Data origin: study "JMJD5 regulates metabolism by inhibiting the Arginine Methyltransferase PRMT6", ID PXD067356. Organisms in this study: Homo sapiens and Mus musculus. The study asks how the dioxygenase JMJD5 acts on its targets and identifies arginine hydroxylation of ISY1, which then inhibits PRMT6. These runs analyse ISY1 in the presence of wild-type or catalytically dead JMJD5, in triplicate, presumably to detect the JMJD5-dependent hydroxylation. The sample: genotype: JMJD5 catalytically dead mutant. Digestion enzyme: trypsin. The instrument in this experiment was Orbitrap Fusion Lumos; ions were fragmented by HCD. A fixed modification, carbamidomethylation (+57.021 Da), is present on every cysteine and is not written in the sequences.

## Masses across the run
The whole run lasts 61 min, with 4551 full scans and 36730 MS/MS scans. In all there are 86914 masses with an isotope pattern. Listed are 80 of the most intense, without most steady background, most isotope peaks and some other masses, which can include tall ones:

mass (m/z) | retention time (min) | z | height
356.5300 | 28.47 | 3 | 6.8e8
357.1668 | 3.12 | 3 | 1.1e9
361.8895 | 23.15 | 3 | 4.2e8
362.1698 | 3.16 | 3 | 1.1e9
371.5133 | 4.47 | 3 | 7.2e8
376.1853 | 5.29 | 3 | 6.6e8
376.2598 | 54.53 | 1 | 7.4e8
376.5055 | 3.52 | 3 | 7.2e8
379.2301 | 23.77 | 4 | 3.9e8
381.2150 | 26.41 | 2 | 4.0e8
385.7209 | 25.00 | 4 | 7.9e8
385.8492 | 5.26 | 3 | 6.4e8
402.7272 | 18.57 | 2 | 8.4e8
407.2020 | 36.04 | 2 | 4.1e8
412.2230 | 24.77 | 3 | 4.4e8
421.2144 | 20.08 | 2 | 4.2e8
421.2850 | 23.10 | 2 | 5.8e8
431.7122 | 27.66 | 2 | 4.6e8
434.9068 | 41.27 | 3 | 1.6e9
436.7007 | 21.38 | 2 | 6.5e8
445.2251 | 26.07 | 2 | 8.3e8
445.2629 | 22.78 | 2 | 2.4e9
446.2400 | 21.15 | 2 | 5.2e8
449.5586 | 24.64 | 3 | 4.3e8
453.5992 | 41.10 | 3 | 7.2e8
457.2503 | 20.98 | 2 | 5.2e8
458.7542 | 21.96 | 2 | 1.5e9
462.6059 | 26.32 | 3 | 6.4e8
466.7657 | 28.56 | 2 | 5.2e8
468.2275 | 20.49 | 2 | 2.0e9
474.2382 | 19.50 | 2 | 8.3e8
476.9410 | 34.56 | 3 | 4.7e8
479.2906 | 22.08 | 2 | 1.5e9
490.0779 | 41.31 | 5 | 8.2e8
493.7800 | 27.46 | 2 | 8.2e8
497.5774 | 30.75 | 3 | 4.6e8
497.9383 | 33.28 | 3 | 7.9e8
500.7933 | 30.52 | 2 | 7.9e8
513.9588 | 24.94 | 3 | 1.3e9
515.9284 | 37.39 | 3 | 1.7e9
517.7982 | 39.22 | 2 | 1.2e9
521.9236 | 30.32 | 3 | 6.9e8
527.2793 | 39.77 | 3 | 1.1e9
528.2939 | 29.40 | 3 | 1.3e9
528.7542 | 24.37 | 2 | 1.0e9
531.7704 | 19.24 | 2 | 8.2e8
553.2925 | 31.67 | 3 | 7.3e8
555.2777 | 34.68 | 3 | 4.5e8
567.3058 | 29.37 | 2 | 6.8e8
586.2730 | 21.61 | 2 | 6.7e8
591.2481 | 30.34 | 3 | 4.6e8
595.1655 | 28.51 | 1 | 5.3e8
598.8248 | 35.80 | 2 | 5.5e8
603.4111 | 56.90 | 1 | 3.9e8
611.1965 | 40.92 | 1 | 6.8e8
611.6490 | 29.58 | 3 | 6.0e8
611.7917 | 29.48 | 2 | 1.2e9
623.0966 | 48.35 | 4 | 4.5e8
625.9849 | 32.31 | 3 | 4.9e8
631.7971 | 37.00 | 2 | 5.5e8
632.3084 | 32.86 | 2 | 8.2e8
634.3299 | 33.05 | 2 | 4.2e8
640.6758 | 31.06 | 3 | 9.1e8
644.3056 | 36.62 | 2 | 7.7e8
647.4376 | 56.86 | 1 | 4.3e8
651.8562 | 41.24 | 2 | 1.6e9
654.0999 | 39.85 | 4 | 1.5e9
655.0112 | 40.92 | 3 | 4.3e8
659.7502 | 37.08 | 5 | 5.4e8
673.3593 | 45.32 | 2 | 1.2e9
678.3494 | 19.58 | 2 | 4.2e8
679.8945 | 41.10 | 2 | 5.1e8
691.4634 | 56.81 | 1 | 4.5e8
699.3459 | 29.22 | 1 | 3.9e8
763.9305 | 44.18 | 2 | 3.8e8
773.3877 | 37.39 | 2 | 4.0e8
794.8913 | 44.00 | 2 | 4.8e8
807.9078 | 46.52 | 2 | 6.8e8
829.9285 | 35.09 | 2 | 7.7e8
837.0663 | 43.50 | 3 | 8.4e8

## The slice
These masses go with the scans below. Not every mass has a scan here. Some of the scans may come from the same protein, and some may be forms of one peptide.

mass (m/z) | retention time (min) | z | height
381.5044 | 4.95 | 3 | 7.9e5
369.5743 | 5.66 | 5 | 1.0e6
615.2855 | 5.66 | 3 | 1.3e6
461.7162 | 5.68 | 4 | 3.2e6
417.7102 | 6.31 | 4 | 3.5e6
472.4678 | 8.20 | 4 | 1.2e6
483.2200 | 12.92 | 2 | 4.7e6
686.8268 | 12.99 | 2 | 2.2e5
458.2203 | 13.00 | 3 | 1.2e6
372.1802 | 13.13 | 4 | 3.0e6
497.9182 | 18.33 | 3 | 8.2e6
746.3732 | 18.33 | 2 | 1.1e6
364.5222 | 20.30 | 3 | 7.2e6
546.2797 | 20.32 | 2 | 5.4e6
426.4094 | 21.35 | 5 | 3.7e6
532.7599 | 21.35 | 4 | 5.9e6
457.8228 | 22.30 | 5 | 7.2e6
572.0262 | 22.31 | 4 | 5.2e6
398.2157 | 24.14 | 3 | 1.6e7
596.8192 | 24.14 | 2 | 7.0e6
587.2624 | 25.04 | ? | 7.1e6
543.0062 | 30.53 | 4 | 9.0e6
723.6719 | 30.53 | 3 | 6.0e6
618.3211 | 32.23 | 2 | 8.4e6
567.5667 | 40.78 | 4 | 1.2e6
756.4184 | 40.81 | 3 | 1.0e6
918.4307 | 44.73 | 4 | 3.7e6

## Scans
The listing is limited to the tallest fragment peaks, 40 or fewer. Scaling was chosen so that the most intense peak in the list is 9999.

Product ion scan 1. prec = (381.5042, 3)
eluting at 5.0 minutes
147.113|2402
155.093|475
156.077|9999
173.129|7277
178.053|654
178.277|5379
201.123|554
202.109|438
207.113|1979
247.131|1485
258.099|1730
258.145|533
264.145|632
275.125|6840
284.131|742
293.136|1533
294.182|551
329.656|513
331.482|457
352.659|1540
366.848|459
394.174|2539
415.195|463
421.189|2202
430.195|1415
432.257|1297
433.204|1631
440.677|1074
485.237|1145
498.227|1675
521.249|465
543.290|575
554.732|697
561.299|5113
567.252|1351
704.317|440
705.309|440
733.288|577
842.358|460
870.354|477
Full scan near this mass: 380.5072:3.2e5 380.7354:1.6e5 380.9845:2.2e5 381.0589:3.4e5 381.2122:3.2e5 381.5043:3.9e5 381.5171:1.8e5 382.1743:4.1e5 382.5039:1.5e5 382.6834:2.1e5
Hits: no reliable match

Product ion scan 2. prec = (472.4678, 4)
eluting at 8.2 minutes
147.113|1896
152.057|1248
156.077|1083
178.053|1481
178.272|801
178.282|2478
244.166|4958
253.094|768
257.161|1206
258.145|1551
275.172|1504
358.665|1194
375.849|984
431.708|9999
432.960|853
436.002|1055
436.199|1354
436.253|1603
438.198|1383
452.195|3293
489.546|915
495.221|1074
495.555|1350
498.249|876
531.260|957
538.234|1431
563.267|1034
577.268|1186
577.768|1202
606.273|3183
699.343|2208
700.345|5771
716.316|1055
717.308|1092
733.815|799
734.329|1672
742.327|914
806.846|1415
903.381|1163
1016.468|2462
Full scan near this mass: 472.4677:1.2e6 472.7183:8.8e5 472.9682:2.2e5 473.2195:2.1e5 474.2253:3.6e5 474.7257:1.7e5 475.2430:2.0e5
Hits:
- (carb)-DHNAREHIHQSDEQK: about even
Peaks accounted for: 147.113 -> y1, 275.172 -> y2, 606.273 -> y5, 734.329 -> y6, 436.199 -> y7^2+, 531.260 -> y13^3+, 432.960 -> y14^4+, 903.381 -> b7, 452.195 -> b7^2+, 1016.468 -> b8, 577.268 -> b9^2+, 742.327 -> b12^2+, 495.221 -> b12^3+, 806.846 -> b13^2+, 538.234 -> b13^3+, 257.161 -> y2-H2O, 258.145 -> y2-NH3, 716.316 -> y6-H2O, 717.308 -> y6-NH3, 358.665 -> y6-H2O^2+, 733.815 -> b12-NH3^2+, 495.555 -> b12^3+ isotope, 577.768 -> b9^2+ isotope

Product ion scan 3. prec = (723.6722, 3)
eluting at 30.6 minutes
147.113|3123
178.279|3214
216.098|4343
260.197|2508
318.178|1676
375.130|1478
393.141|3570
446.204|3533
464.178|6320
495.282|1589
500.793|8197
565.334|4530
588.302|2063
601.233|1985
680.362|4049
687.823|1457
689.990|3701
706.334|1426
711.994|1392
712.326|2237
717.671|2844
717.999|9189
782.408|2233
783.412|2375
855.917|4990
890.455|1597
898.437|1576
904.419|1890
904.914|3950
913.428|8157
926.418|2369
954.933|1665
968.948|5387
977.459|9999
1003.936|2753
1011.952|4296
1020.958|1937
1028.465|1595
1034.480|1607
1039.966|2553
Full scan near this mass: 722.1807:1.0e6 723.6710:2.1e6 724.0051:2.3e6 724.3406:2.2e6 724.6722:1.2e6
Hits:
- TNQDAMETLRRSMSTEGNK: highly likely
Peaks accounted for: 147.113 -> y1, 318.178 -> y3, 855.917 -> y15^2+, 913.428 -> y16^2+, 977.459 -> y17^2+, 1034.480 -> y18^2+, 689.990 -> y18^3+, 216.098 -> b2, 926.418 -> b16^2+, 954.933 -> b17^2+, 1011.952 -> b18^2+, 904.419 -> y16-H2O^2+, 904.914 -> y16-NH3^2+, 968.948 -> y17-NH3^2+, 717.671 -> prec-H2O^3+, 717.999 -> prec-NH3^3+

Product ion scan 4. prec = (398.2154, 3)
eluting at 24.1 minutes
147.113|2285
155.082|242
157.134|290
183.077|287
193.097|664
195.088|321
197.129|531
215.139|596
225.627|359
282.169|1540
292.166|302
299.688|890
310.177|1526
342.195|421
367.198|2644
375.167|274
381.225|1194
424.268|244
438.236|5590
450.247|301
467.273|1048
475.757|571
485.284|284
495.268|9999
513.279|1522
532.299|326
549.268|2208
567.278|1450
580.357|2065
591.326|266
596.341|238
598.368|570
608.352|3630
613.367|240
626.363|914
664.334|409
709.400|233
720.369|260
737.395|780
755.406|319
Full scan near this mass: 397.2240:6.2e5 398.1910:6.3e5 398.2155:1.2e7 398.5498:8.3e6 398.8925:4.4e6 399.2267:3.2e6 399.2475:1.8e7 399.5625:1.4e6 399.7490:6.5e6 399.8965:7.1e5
Hits:
- ELRNLEAGYK: almost certain
Peaks accounted for: 147.113 -> y1, 310.177 -> y2, 367.198 -> y3, 438.236 -> y4, 567.278 -> y5, 475.757 -> y8^2+, 532.299 -> y9^2+, 513.279 -> b4, 626.363 -> b5, 755.406 -> b6, 292.166 -> y2-H2O, 549.268 -> y5-H2O, 381.225 -> b3-H2O, 495.268 -> b4-H2O, 608.352 -> b5-H2O, 737.395 -> b6-H2O, 215.139 -> a2, 485.284 -> a4, 598.368 -> a5

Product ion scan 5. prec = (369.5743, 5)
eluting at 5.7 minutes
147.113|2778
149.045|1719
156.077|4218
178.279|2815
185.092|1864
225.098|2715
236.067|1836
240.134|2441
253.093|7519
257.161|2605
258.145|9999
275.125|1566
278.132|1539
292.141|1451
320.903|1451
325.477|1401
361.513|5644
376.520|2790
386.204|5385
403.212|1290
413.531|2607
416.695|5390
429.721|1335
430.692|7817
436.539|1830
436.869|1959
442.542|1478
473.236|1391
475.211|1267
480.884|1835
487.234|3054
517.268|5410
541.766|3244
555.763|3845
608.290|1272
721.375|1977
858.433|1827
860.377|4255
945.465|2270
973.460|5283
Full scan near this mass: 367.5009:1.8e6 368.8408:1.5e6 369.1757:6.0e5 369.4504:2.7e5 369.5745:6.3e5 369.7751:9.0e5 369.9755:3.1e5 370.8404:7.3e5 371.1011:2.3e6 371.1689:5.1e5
Hits:
- DHNAREHIHQSDEQK: almost certain
Peaks accounted for: 147.113 -> y1, 253.093 -> b2, 860.377 -> b7, 430.692 -> b7^2+, 973.460 -> b8, 487.234 -> b8^2+, 555.763 -> b9^2+, 413.531 -> b10^3+, 442.542 -> b11^3+, 480.884 -> b12^3+, 257.161 -> y2-H2O, 258.145 -> y2-NH3, 386.204 -> y3-H2O, 225.098 -> a2, 945.465 -> a8

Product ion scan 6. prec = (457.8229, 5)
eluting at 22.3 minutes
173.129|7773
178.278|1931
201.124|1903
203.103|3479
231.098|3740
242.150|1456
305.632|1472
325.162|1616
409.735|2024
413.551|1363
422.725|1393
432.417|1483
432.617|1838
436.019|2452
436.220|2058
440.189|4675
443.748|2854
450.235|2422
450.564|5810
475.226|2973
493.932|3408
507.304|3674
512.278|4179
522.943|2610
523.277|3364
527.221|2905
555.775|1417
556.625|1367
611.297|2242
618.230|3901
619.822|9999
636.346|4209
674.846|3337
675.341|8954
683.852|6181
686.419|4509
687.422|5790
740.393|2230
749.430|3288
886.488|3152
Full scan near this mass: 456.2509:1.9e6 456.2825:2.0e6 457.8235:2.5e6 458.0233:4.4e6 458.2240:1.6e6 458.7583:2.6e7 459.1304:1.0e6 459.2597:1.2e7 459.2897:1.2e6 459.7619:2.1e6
Hits:
- ERGDCTSLQSQHHLEGFRK: almost certain
Peaks accounted for: 507.304 -> y4, 636.346 -> y5, 749.430 -> y6, 886.488 -> y7, 443.748 -> y7^2+, 512.278 -> y8^2+, 619.822 -> y10^2+, 413.551 -> y10^3+, 683.852 -> y11^2+, 740.393 -> y12^2+, 493.932 -> y12^3+, 522.943 -> y13^3+, 556.625 -> y14^3+, 618.230 -> b5, 674.846 -> y11-H2O^2+, 675.341 -> y11-NH3^2+, 325.162 -> b3-H2O, 440.189 -> b4-H2O, 173.129 -> int SL-CO, 201.124 -> int SL, 242.150 -> int LQ, 523.277 -> y13^3+ isotope

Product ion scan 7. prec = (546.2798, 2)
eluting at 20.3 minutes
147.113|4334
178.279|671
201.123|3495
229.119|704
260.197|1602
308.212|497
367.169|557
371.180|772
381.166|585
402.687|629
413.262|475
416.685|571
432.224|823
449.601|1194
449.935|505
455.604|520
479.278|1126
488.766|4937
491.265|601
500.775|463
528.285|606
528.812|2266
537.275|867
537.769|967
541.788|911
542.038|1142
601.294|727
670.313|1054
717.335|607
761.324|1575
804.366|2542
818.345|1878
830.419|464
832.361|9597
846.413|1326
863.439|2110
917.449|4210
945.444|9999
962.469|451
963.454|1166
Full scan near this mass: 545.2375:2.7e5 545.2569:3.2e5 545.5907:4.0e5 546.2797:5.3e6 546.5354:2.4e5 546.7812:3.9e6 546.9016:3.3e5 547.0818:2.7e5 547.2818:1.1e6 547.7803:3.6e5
Hits:
- DISRECALK: almost certain
Peaks accounted for: 147.113 -> y1, 260.197 -> y2, 491.265 -> y4, 863.439 -> y7, 432.224 -> y7^2+, 488.766 -> y8^2+, 229.119 -> b2, 601.294 -> b5, 761.324 -> b6, 381.166 -> b6^2+, 832.361 -> b7, 416.685 -> b7^2+, 945.444 -> b8, 846.413 -> y7-NH3, 201.123 -> a2, 804.366 -> a7, 917.449 -> a8, 537.275 -> prec-H2O^2+, 537.769 -> prec-NH3^2+

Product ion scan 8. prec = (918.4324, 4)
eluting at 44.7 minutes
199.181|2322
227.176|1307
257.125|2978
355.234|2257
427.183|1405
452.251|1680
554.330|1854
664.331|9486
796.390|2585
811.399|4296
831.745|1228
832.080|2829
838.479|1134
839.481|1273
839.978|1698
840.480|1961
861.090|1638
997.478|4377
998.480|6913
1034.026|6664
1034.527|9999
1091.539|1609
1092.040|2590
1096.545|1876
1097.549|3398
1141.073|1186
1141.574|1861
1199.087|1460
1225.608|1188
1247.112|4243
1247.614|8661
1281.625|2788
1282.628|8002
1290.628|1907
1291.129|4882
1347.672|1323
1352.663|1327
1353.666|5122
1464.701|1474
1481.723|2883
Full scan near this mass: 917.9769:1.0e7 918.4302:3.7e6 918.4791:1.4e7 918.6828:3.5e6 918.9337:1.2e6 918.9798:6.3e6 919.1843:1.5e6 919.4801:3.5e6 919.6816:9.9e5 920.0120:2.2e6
Hits:
- AAISDSADCSLSPDVDPVLAFQREGFGRQSMSEK: about even
Peaks accounted for: 1034.026 -> y18^2+, 1091.539 -> y19^2+, 1141.073 -> y20^2+, 1247.112 -> y22^2+, 831.745 -> y22^3+, 1290.628 -> y23^2+, 1281.625 -> y23-H2O^2+, 832.080 -> y22^3+ isotope, 1034.527 -> y18^2+ isotope, 1092.040 -> y19^2+ isotope, 1141.574 -> y20^2+ isotope, 1247.614 -> y22^2+ isotope, 1291.129 -> y23^2+ isotope
Probable co-eluting peptide: IIQQAGQVWFPDSAFK (2+), giving 227.176 -> b2, 355.234 -> b3, 452.251 -> y4, 554.330 -> b5, 664.331 -> y6, 811.399 -> y7, 838.479 -> b8, 997.478 -> y8, 1096.545 -> y9, 1352.663 -> y12

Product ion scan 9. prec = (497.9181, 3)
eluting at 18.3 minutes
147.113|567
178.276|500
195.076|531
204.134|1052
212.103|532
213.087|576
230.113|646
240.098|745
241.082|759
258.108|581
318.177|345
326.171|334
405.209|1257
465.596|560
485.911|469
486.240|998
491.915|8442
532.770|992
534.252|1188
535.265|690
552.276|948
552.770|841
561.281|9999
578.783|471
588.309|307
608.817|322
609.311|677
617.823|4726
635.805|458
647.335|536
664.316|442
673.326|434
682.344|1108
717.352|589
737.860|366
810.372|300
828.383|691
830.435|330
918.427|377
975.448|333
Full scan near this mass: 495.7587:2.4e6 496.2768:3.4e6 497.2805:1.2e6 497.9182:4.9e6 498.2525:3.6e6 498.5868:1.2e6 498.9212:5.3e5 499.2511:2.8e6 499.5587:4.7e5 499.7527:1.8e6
Hits:
- QEIGSRSSLESNGK: almost certain
Peaks accounted for: 147.113 -> y1, 204.134 -> y2, 318.177 -> y3, 405.209 -> y4, 534.252 -> y5, 647.335 -> y6, 532.770 -> y10^2+, 561.281 -> y11^2+, 617.823 -> y12^2+, 682.344 -> y13^2+, 258.108 -> b2, 673.326 -> b13^2+, 552.276 -> y11-H2O^2+, 552.770 -> y11-NH3^2+, 608.817 -> y12-H2O^2+, 609.311 -> y12-NH3^2+, 240.098 -> b2-H2O, 241.082 -> b2-NH3, 828.383 -> b8-NH3, 535.265 -> b10-H2O^2+, 578.783 -> b11-H2O^2+, 635.805 -> b12-H2O^2+, 664.316 -> b13-H2O^2+, 230.113 -> a2, 491.915 -> prec-H2O^3+

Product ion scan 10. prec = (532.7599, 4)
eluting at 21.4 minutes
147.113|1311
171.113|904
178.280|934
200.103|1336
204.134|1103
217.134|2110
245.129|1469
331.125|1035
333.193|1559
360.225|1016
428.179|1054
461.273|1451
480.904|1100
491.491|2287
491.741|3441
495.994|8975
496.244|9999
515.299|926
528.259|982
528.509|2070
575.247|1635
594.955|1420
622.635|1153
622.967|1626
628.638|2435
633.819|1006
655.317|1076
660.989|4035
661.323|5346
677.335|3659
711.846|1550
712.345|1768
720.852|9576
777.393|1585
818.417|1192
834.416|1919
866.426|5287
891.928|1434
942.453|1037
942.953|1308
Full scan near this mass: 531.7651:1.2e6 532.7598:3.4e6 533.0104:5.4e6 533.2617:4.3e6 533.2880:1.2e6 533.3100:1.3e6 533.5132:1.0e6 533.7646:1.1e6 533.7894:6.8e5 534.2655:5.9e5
Hits:
- FPTDNISSSNRSHSHTGVGK: almost certain
Peaks accounted for: 147.113 -> y1, 204.134 -> y2, 360.225 -> y4, 461.273 -> y5, 633.819 -> y12^2+, 677.335 -> y13^2+, 720.852 -> y14^2+, 480.904 -> y14^3+, 777.393 -> y15^2+, 834.416 -> y16^2+, 891.928 -> y17^2+, 594.955 -> y17^3+, 942.453 -> y18^2+, 628.638 -> y18^3+, 660.989 -> y19^3+, 495.994 -> y19^4+, 245.129 -> b2, 575.247 -> b5, 711.846 -> y14-H2O^2+, 712.345 -> y14-NH3^2+, 217.134 -> a2, 528.259 -> prec-H2O^4+, 528.509 -> prec-NH3^4+, 331.125 -> int TDN, 428.179 -> int PTDN, 496.244 -> y19^4+ isotope, 661.323 -> y19^3+ isotope, 942.953 -> y18^2+ isotope

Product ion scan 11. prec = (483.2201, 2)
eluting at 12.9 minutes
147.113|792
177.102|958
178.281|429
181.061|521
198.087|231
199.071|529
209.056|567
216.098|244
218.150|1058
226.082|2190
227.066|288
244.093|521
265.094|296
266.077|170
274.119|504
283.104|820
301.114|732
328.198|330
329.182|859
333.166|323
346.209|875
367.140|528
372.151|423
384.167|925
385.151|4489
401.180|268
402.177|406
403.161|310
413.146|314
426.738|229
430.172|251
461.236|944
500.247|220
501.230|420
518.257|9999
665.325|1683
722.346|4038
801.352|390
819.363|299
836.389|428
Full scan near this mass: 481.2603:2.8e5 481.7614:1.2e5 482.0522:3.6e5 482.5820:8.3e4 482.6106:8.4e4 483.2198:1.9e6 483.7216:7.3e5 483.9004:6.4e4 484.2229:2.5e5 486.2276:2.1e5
Hits:
- ENGFGDQAK: almost certain
Peaks accounted for: 147.113 -> y1, 218.150 -> y2, 346.209 -> y3, 461.236 -> y4, 518.257 -> y5, 665.325 -> y6, 333.166 -> y6^2+, 722.346 -> y7, 836.389 -> y8, 244.093 -> b2, 301.114 -> b3, 328.198 -> y3-H2O, 329.182 -> y3-NH3, 500.247 -> y5-H2O, 501.230 -> y5-NH3, 819.363 -> y8-NH3, 226.082 -> b2-H2O, 227.066 -> b2-NH3, 283.104 -> b3-H2O, 430.172 -> b4-H2O, 216.098 -> a2, 372.151 -> int GDQA

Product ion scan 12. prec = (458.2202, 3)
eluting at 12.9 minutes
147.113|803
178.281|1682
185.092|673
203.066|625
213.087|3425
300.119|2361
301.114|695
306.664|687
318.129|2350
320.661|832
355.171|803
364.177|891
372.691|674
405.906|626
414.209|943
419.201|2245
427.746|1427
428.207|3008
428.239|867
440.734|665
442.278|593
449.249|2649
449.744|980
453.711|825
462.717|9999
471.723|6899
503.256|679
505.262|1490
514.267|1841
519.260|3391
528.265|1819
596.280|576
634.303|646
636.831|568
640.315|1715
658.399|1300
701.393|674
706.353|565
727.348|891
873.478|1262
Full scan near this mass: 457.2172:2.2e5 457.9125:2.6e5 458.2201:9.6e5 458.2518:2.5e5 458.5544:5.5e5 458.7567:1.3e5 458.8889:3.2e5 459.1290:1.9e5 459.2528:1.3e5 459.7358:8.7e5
Hits:
- TRSGTHSQSLPDS: almost certain
Peaks accounted for: 318.129 -> y3, 503.256 -> b5, 640.315 -> b6, 320.661 -> b6^2+, 727.348 -> b7, 364.177 -> b7^2+, 428.207 -> b8^2+, 471.723 -> b9^2+, 528.265 -> b10^2+, 634.303 -> b12^2+, 203.066 -> y2-H2O, 300.119 -> y3-H2O, 355.171 -> b7-H2O^2+, 419.201 -> b8-H2O^2+, 462.717 -> b9-H2O^2+, 519.260 -> b10-H2O^2+, 185.092 -> int PD-CO, 213.087 -> int PD

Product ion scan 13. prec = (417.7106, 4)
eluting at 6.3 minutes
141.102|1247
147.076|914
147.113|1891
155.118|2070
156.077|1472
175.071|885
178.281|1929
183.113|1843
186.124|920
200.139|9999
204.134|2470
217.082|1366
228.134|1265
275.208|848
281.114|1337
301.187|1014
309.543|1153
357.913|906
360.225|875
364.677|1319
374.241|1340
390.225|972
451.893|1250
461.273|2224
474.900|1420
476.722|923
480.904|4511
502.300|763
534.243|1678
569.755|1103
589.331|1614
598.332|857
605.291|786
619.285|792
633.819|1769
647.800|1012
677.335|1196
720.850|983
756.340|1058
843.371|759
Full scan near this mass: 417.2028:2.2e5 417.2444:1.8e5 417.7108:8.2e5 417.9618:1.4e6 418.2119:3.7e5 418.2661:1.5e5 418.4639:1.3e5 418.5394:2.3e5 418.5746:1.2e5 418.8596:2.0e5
Compared with scan 10, this peptide measures about 460.20 Da lighter. The peaks in common include scan 10's y1, y2, y4, y5, y12^2+, y13^2+, y14^2+ and y14^3+.
Hits:
- NISSSNRSHSHTGVGK: almost certain
Peaks accounted for: 147.113 -> y1, 204.134 -> y2, 360.225 -> y4, 461.273 -> y5, 598.332 -> y6, 633.819 -> y12^2+, 677.335 -> y13^2+, 451.893 -> y13^3+, 720.850 -> y14^2+, 480.904 -> y14^3+, 228.134 -> b2, 186.124 -> y2-H2O, 200.139 -> a2, 147.076 -> int SS-CO, 175.071 -> int SS

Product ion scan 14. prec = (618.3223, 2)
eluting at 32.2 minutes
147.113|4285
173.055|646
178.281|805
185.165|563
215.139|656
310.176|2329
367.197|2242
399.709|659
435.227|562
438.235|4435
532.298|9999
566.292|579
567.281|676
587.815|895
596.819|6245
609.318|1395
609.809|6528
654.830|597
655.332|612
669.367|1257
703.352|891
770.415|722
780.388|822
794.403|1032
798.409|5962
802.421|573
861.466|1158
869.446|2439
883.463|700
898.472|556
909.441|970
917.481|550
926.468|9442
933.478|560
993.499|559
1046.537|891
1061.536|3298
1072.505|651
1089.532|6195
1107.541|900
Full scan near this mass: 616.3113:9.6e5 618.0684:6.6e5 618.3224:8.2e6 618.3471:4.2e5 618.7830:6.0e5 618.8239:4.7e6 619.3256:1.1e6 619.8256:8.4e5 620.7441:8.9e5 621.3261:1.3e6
Compared with scan 4, the neutral mass is about 43.01 Da heavier. The peaks in common include that scan's y1, y2, y3, y4, y5 and y9^2+. Shifted by that mass: scan 4's b5 to 669.367, b6 to 798.409.
Hits:
- (carb)-ELRNLEAGYK: highly likely
Peaks accounted for: 147.113 -> y1, 310.176 -> y2, 367.197 -> y3, 438.235 -> y4, 567.281 -> y5, 794.403 -> y7, 532.298 -> y9^2+, 173.055 -> b1, 669.367 -> b5, 798.409 -> b6, 399.709 -> b6^2+, 869.446 -> b7, 435.227 -> b7^2+, 926.468 -> b8, 1089.532 -> b9, 933.478 -> y8-NH3, 909.441 -> b8-NH3, 1072.505 -> b9-NH3, 770.415 -> a6, 898.472 -> a8, 1061.536 -> a9, 609.318 -> prec-H2O^2+, 609.809 -> prec-NH3^2+

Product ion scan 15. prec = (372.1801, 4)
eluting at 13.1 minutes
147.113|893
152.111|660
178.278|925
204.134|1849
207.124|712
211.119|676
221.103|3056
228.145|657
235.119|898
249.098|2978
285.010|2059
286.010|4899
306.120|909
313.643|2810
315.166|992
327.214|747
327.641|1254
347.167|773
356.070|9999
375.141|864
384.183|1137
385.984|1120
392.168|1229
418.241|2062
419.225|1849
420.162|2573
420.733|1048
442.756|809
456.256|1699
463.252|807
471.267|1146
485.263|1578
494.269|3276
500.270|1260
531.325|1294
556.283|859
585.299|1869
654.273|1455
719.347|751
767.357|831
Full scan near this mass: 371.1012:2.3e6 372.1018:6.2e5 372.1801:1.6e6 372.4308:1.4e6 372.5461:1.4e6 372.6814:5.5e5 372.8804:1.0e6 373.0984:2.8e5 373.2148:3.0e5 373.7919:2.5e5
Hits:
- (pyro)-QHGNPHLYHSQGK: almost certain
Peaks accounted for: 147.113 -> y1, 204.134 -> y2, 419.225 -> y4, 556.283 -> y5, 719.347 -> y6, 249.098 -> b2, 306.120 -> b3, 420.162 -> b4, 654.273 -> b6, 327.641 -> b6^2+, 767.357 -> b7, 384.183 -> b7^2+, 315.166 -> y3-NH3, 221.103 -> a2, 392.168 -> a4
Probable co-eluting peptide: ARVEELDRK (3+), giving 228.145 -> b2, 327.214 -> b3, 418.241 -> y3, 456.256 -> b4, 531.325 -> y4, 585.299 -> b5

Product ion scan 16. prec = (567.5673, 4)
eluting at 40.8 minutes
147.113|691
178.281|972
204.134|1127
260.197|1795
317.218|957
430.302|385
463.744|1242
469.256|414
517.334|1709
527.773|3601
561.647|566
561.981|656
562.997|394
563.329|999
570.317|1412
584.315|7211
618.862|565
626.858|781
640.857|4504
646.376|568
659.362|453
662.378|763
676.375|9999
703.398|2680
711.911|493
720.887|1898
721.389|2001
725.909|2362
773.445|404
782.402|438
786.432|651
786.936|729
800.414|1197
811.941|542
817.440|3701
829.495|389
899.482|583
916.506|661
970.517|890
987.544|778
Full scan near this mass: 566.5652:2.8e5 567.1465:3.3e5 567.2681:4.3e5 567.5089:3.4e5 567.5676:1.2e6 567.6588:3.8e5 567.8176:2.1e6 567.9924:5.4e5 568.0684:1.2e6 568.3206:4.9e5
Hits:
- DGRLRVNDQLIAVNGESLLGK: almost certain
Peaks accounted for: 147.113 -> y1, 204.134 -> y2, 317.218 -> y3, 430.302 -> y4, 517.334 -> y5, 646.376 -> y6, 703.398 -> y7, 817.440 -> y8, 916.506 -> y9, 987.544 -> y10, 463.744 -> b8^2+, 527.773 -> b9^2+, 584.315 -> b10^2+, 640.857 -> b11^2+, 676.375 -> b12^2+, 725.909 -> b13^2+, 800.414 -> y8-NH3, 899.482 -> y9-NH3, 970.517 -> y10-NH3

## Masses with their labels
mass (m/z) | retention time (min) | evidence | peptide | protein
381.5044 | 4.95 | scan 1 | unassigned | -
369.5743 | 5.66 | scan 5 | DHNAREHIHQSDEQK | USP53
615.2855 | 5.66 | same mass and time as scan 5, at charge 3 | DHNAREHIHQSDEQK | USP53
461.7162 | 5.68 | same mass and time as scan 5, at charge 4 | DHNAREHIHQSDEQK | USP53
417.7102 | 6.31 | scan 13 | NISSSNRSHSHTGVGK | USP53
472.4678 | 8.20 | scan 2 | (carb)-DHNAREHIHQSDEQK (uncertain) | USP53, if the peptide is right
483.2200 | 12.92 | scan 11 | ENGFGDQAK | USP53
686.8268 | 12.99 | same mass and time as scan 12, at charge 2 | TRSGTHSQSLPDS | MED21
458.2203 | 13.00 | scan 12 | TRSGTHSQSLPDS | MED21
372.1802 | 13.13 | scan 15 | (pyro)-QHGNPHLYHSQGK | USP53
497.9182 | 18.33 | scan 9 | QEIGSRSSLESNGK | USP53
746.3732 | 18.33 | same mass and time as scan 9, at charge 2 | QEIGSRSSLESNGK | USP53
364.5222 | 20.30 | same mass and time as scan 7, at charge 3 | DISRECALK | USP53
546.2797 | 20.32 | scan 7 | DISRECALK | USP53
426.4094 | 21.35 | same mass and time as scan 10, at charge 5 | FPTDNISSSNRSHSHTGVGK | USP53
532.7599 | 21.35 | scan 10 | FPTDNISSSNRSHSHTGVGK | USP53
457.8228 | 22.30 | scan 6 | ERGDCTSLQSQHHLEGFRK | USP53
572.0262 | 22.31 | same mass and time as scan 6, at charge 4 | ERGDCTSLQSQHHLEGFRK | USP53
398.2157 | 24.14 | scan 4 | ELRNLEAGYK | USP53
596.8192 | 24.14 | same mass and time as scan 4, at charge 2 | ELRNLEAGYK | USP53
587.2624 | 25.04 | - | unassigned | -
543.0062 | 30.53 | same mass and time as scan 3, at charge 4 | TNQDAMETLRRSMSTEGNK | PARD3
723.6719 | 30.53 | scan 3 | TNQDAMETLRRSMSTEGNK | PARD3
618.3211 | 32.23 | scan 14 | (carb)-ELRNLEAGYK | USP53
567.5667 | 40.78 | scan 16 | DGRLRVNDQLIAVNGESLLGK | PARD3
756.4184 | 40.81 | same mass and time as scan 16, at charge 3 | DGRLRVNDQLIAVNGESLLGK | PARD3
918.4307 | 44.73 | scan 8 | AAISDSADCSLSPDVDPVLAFQREGFGRQSMSEK (uncertain) | PARD3, if the peptide is right

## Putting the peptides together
- Scans 3 and 16: 2 peptides of Partitioning defective 3 homolog (PARD3, Q8TEW0). These scans cover residues 633-672 of its 1356 residues. Scan 8 may belong here too.
- Scans 4, 5, 6, 7, 9, 10, 11, 13, 14 and 15: 9 peptides of Ubiquitin carboxyl-terminal hydrolase 53 (USP53, Q70EK8). These scans cover residues 393-401, 408-427, 443-451, 501-513, 648-661, 736-764 and 804-818 of its 1073 residues. Scan 2 may belong here too.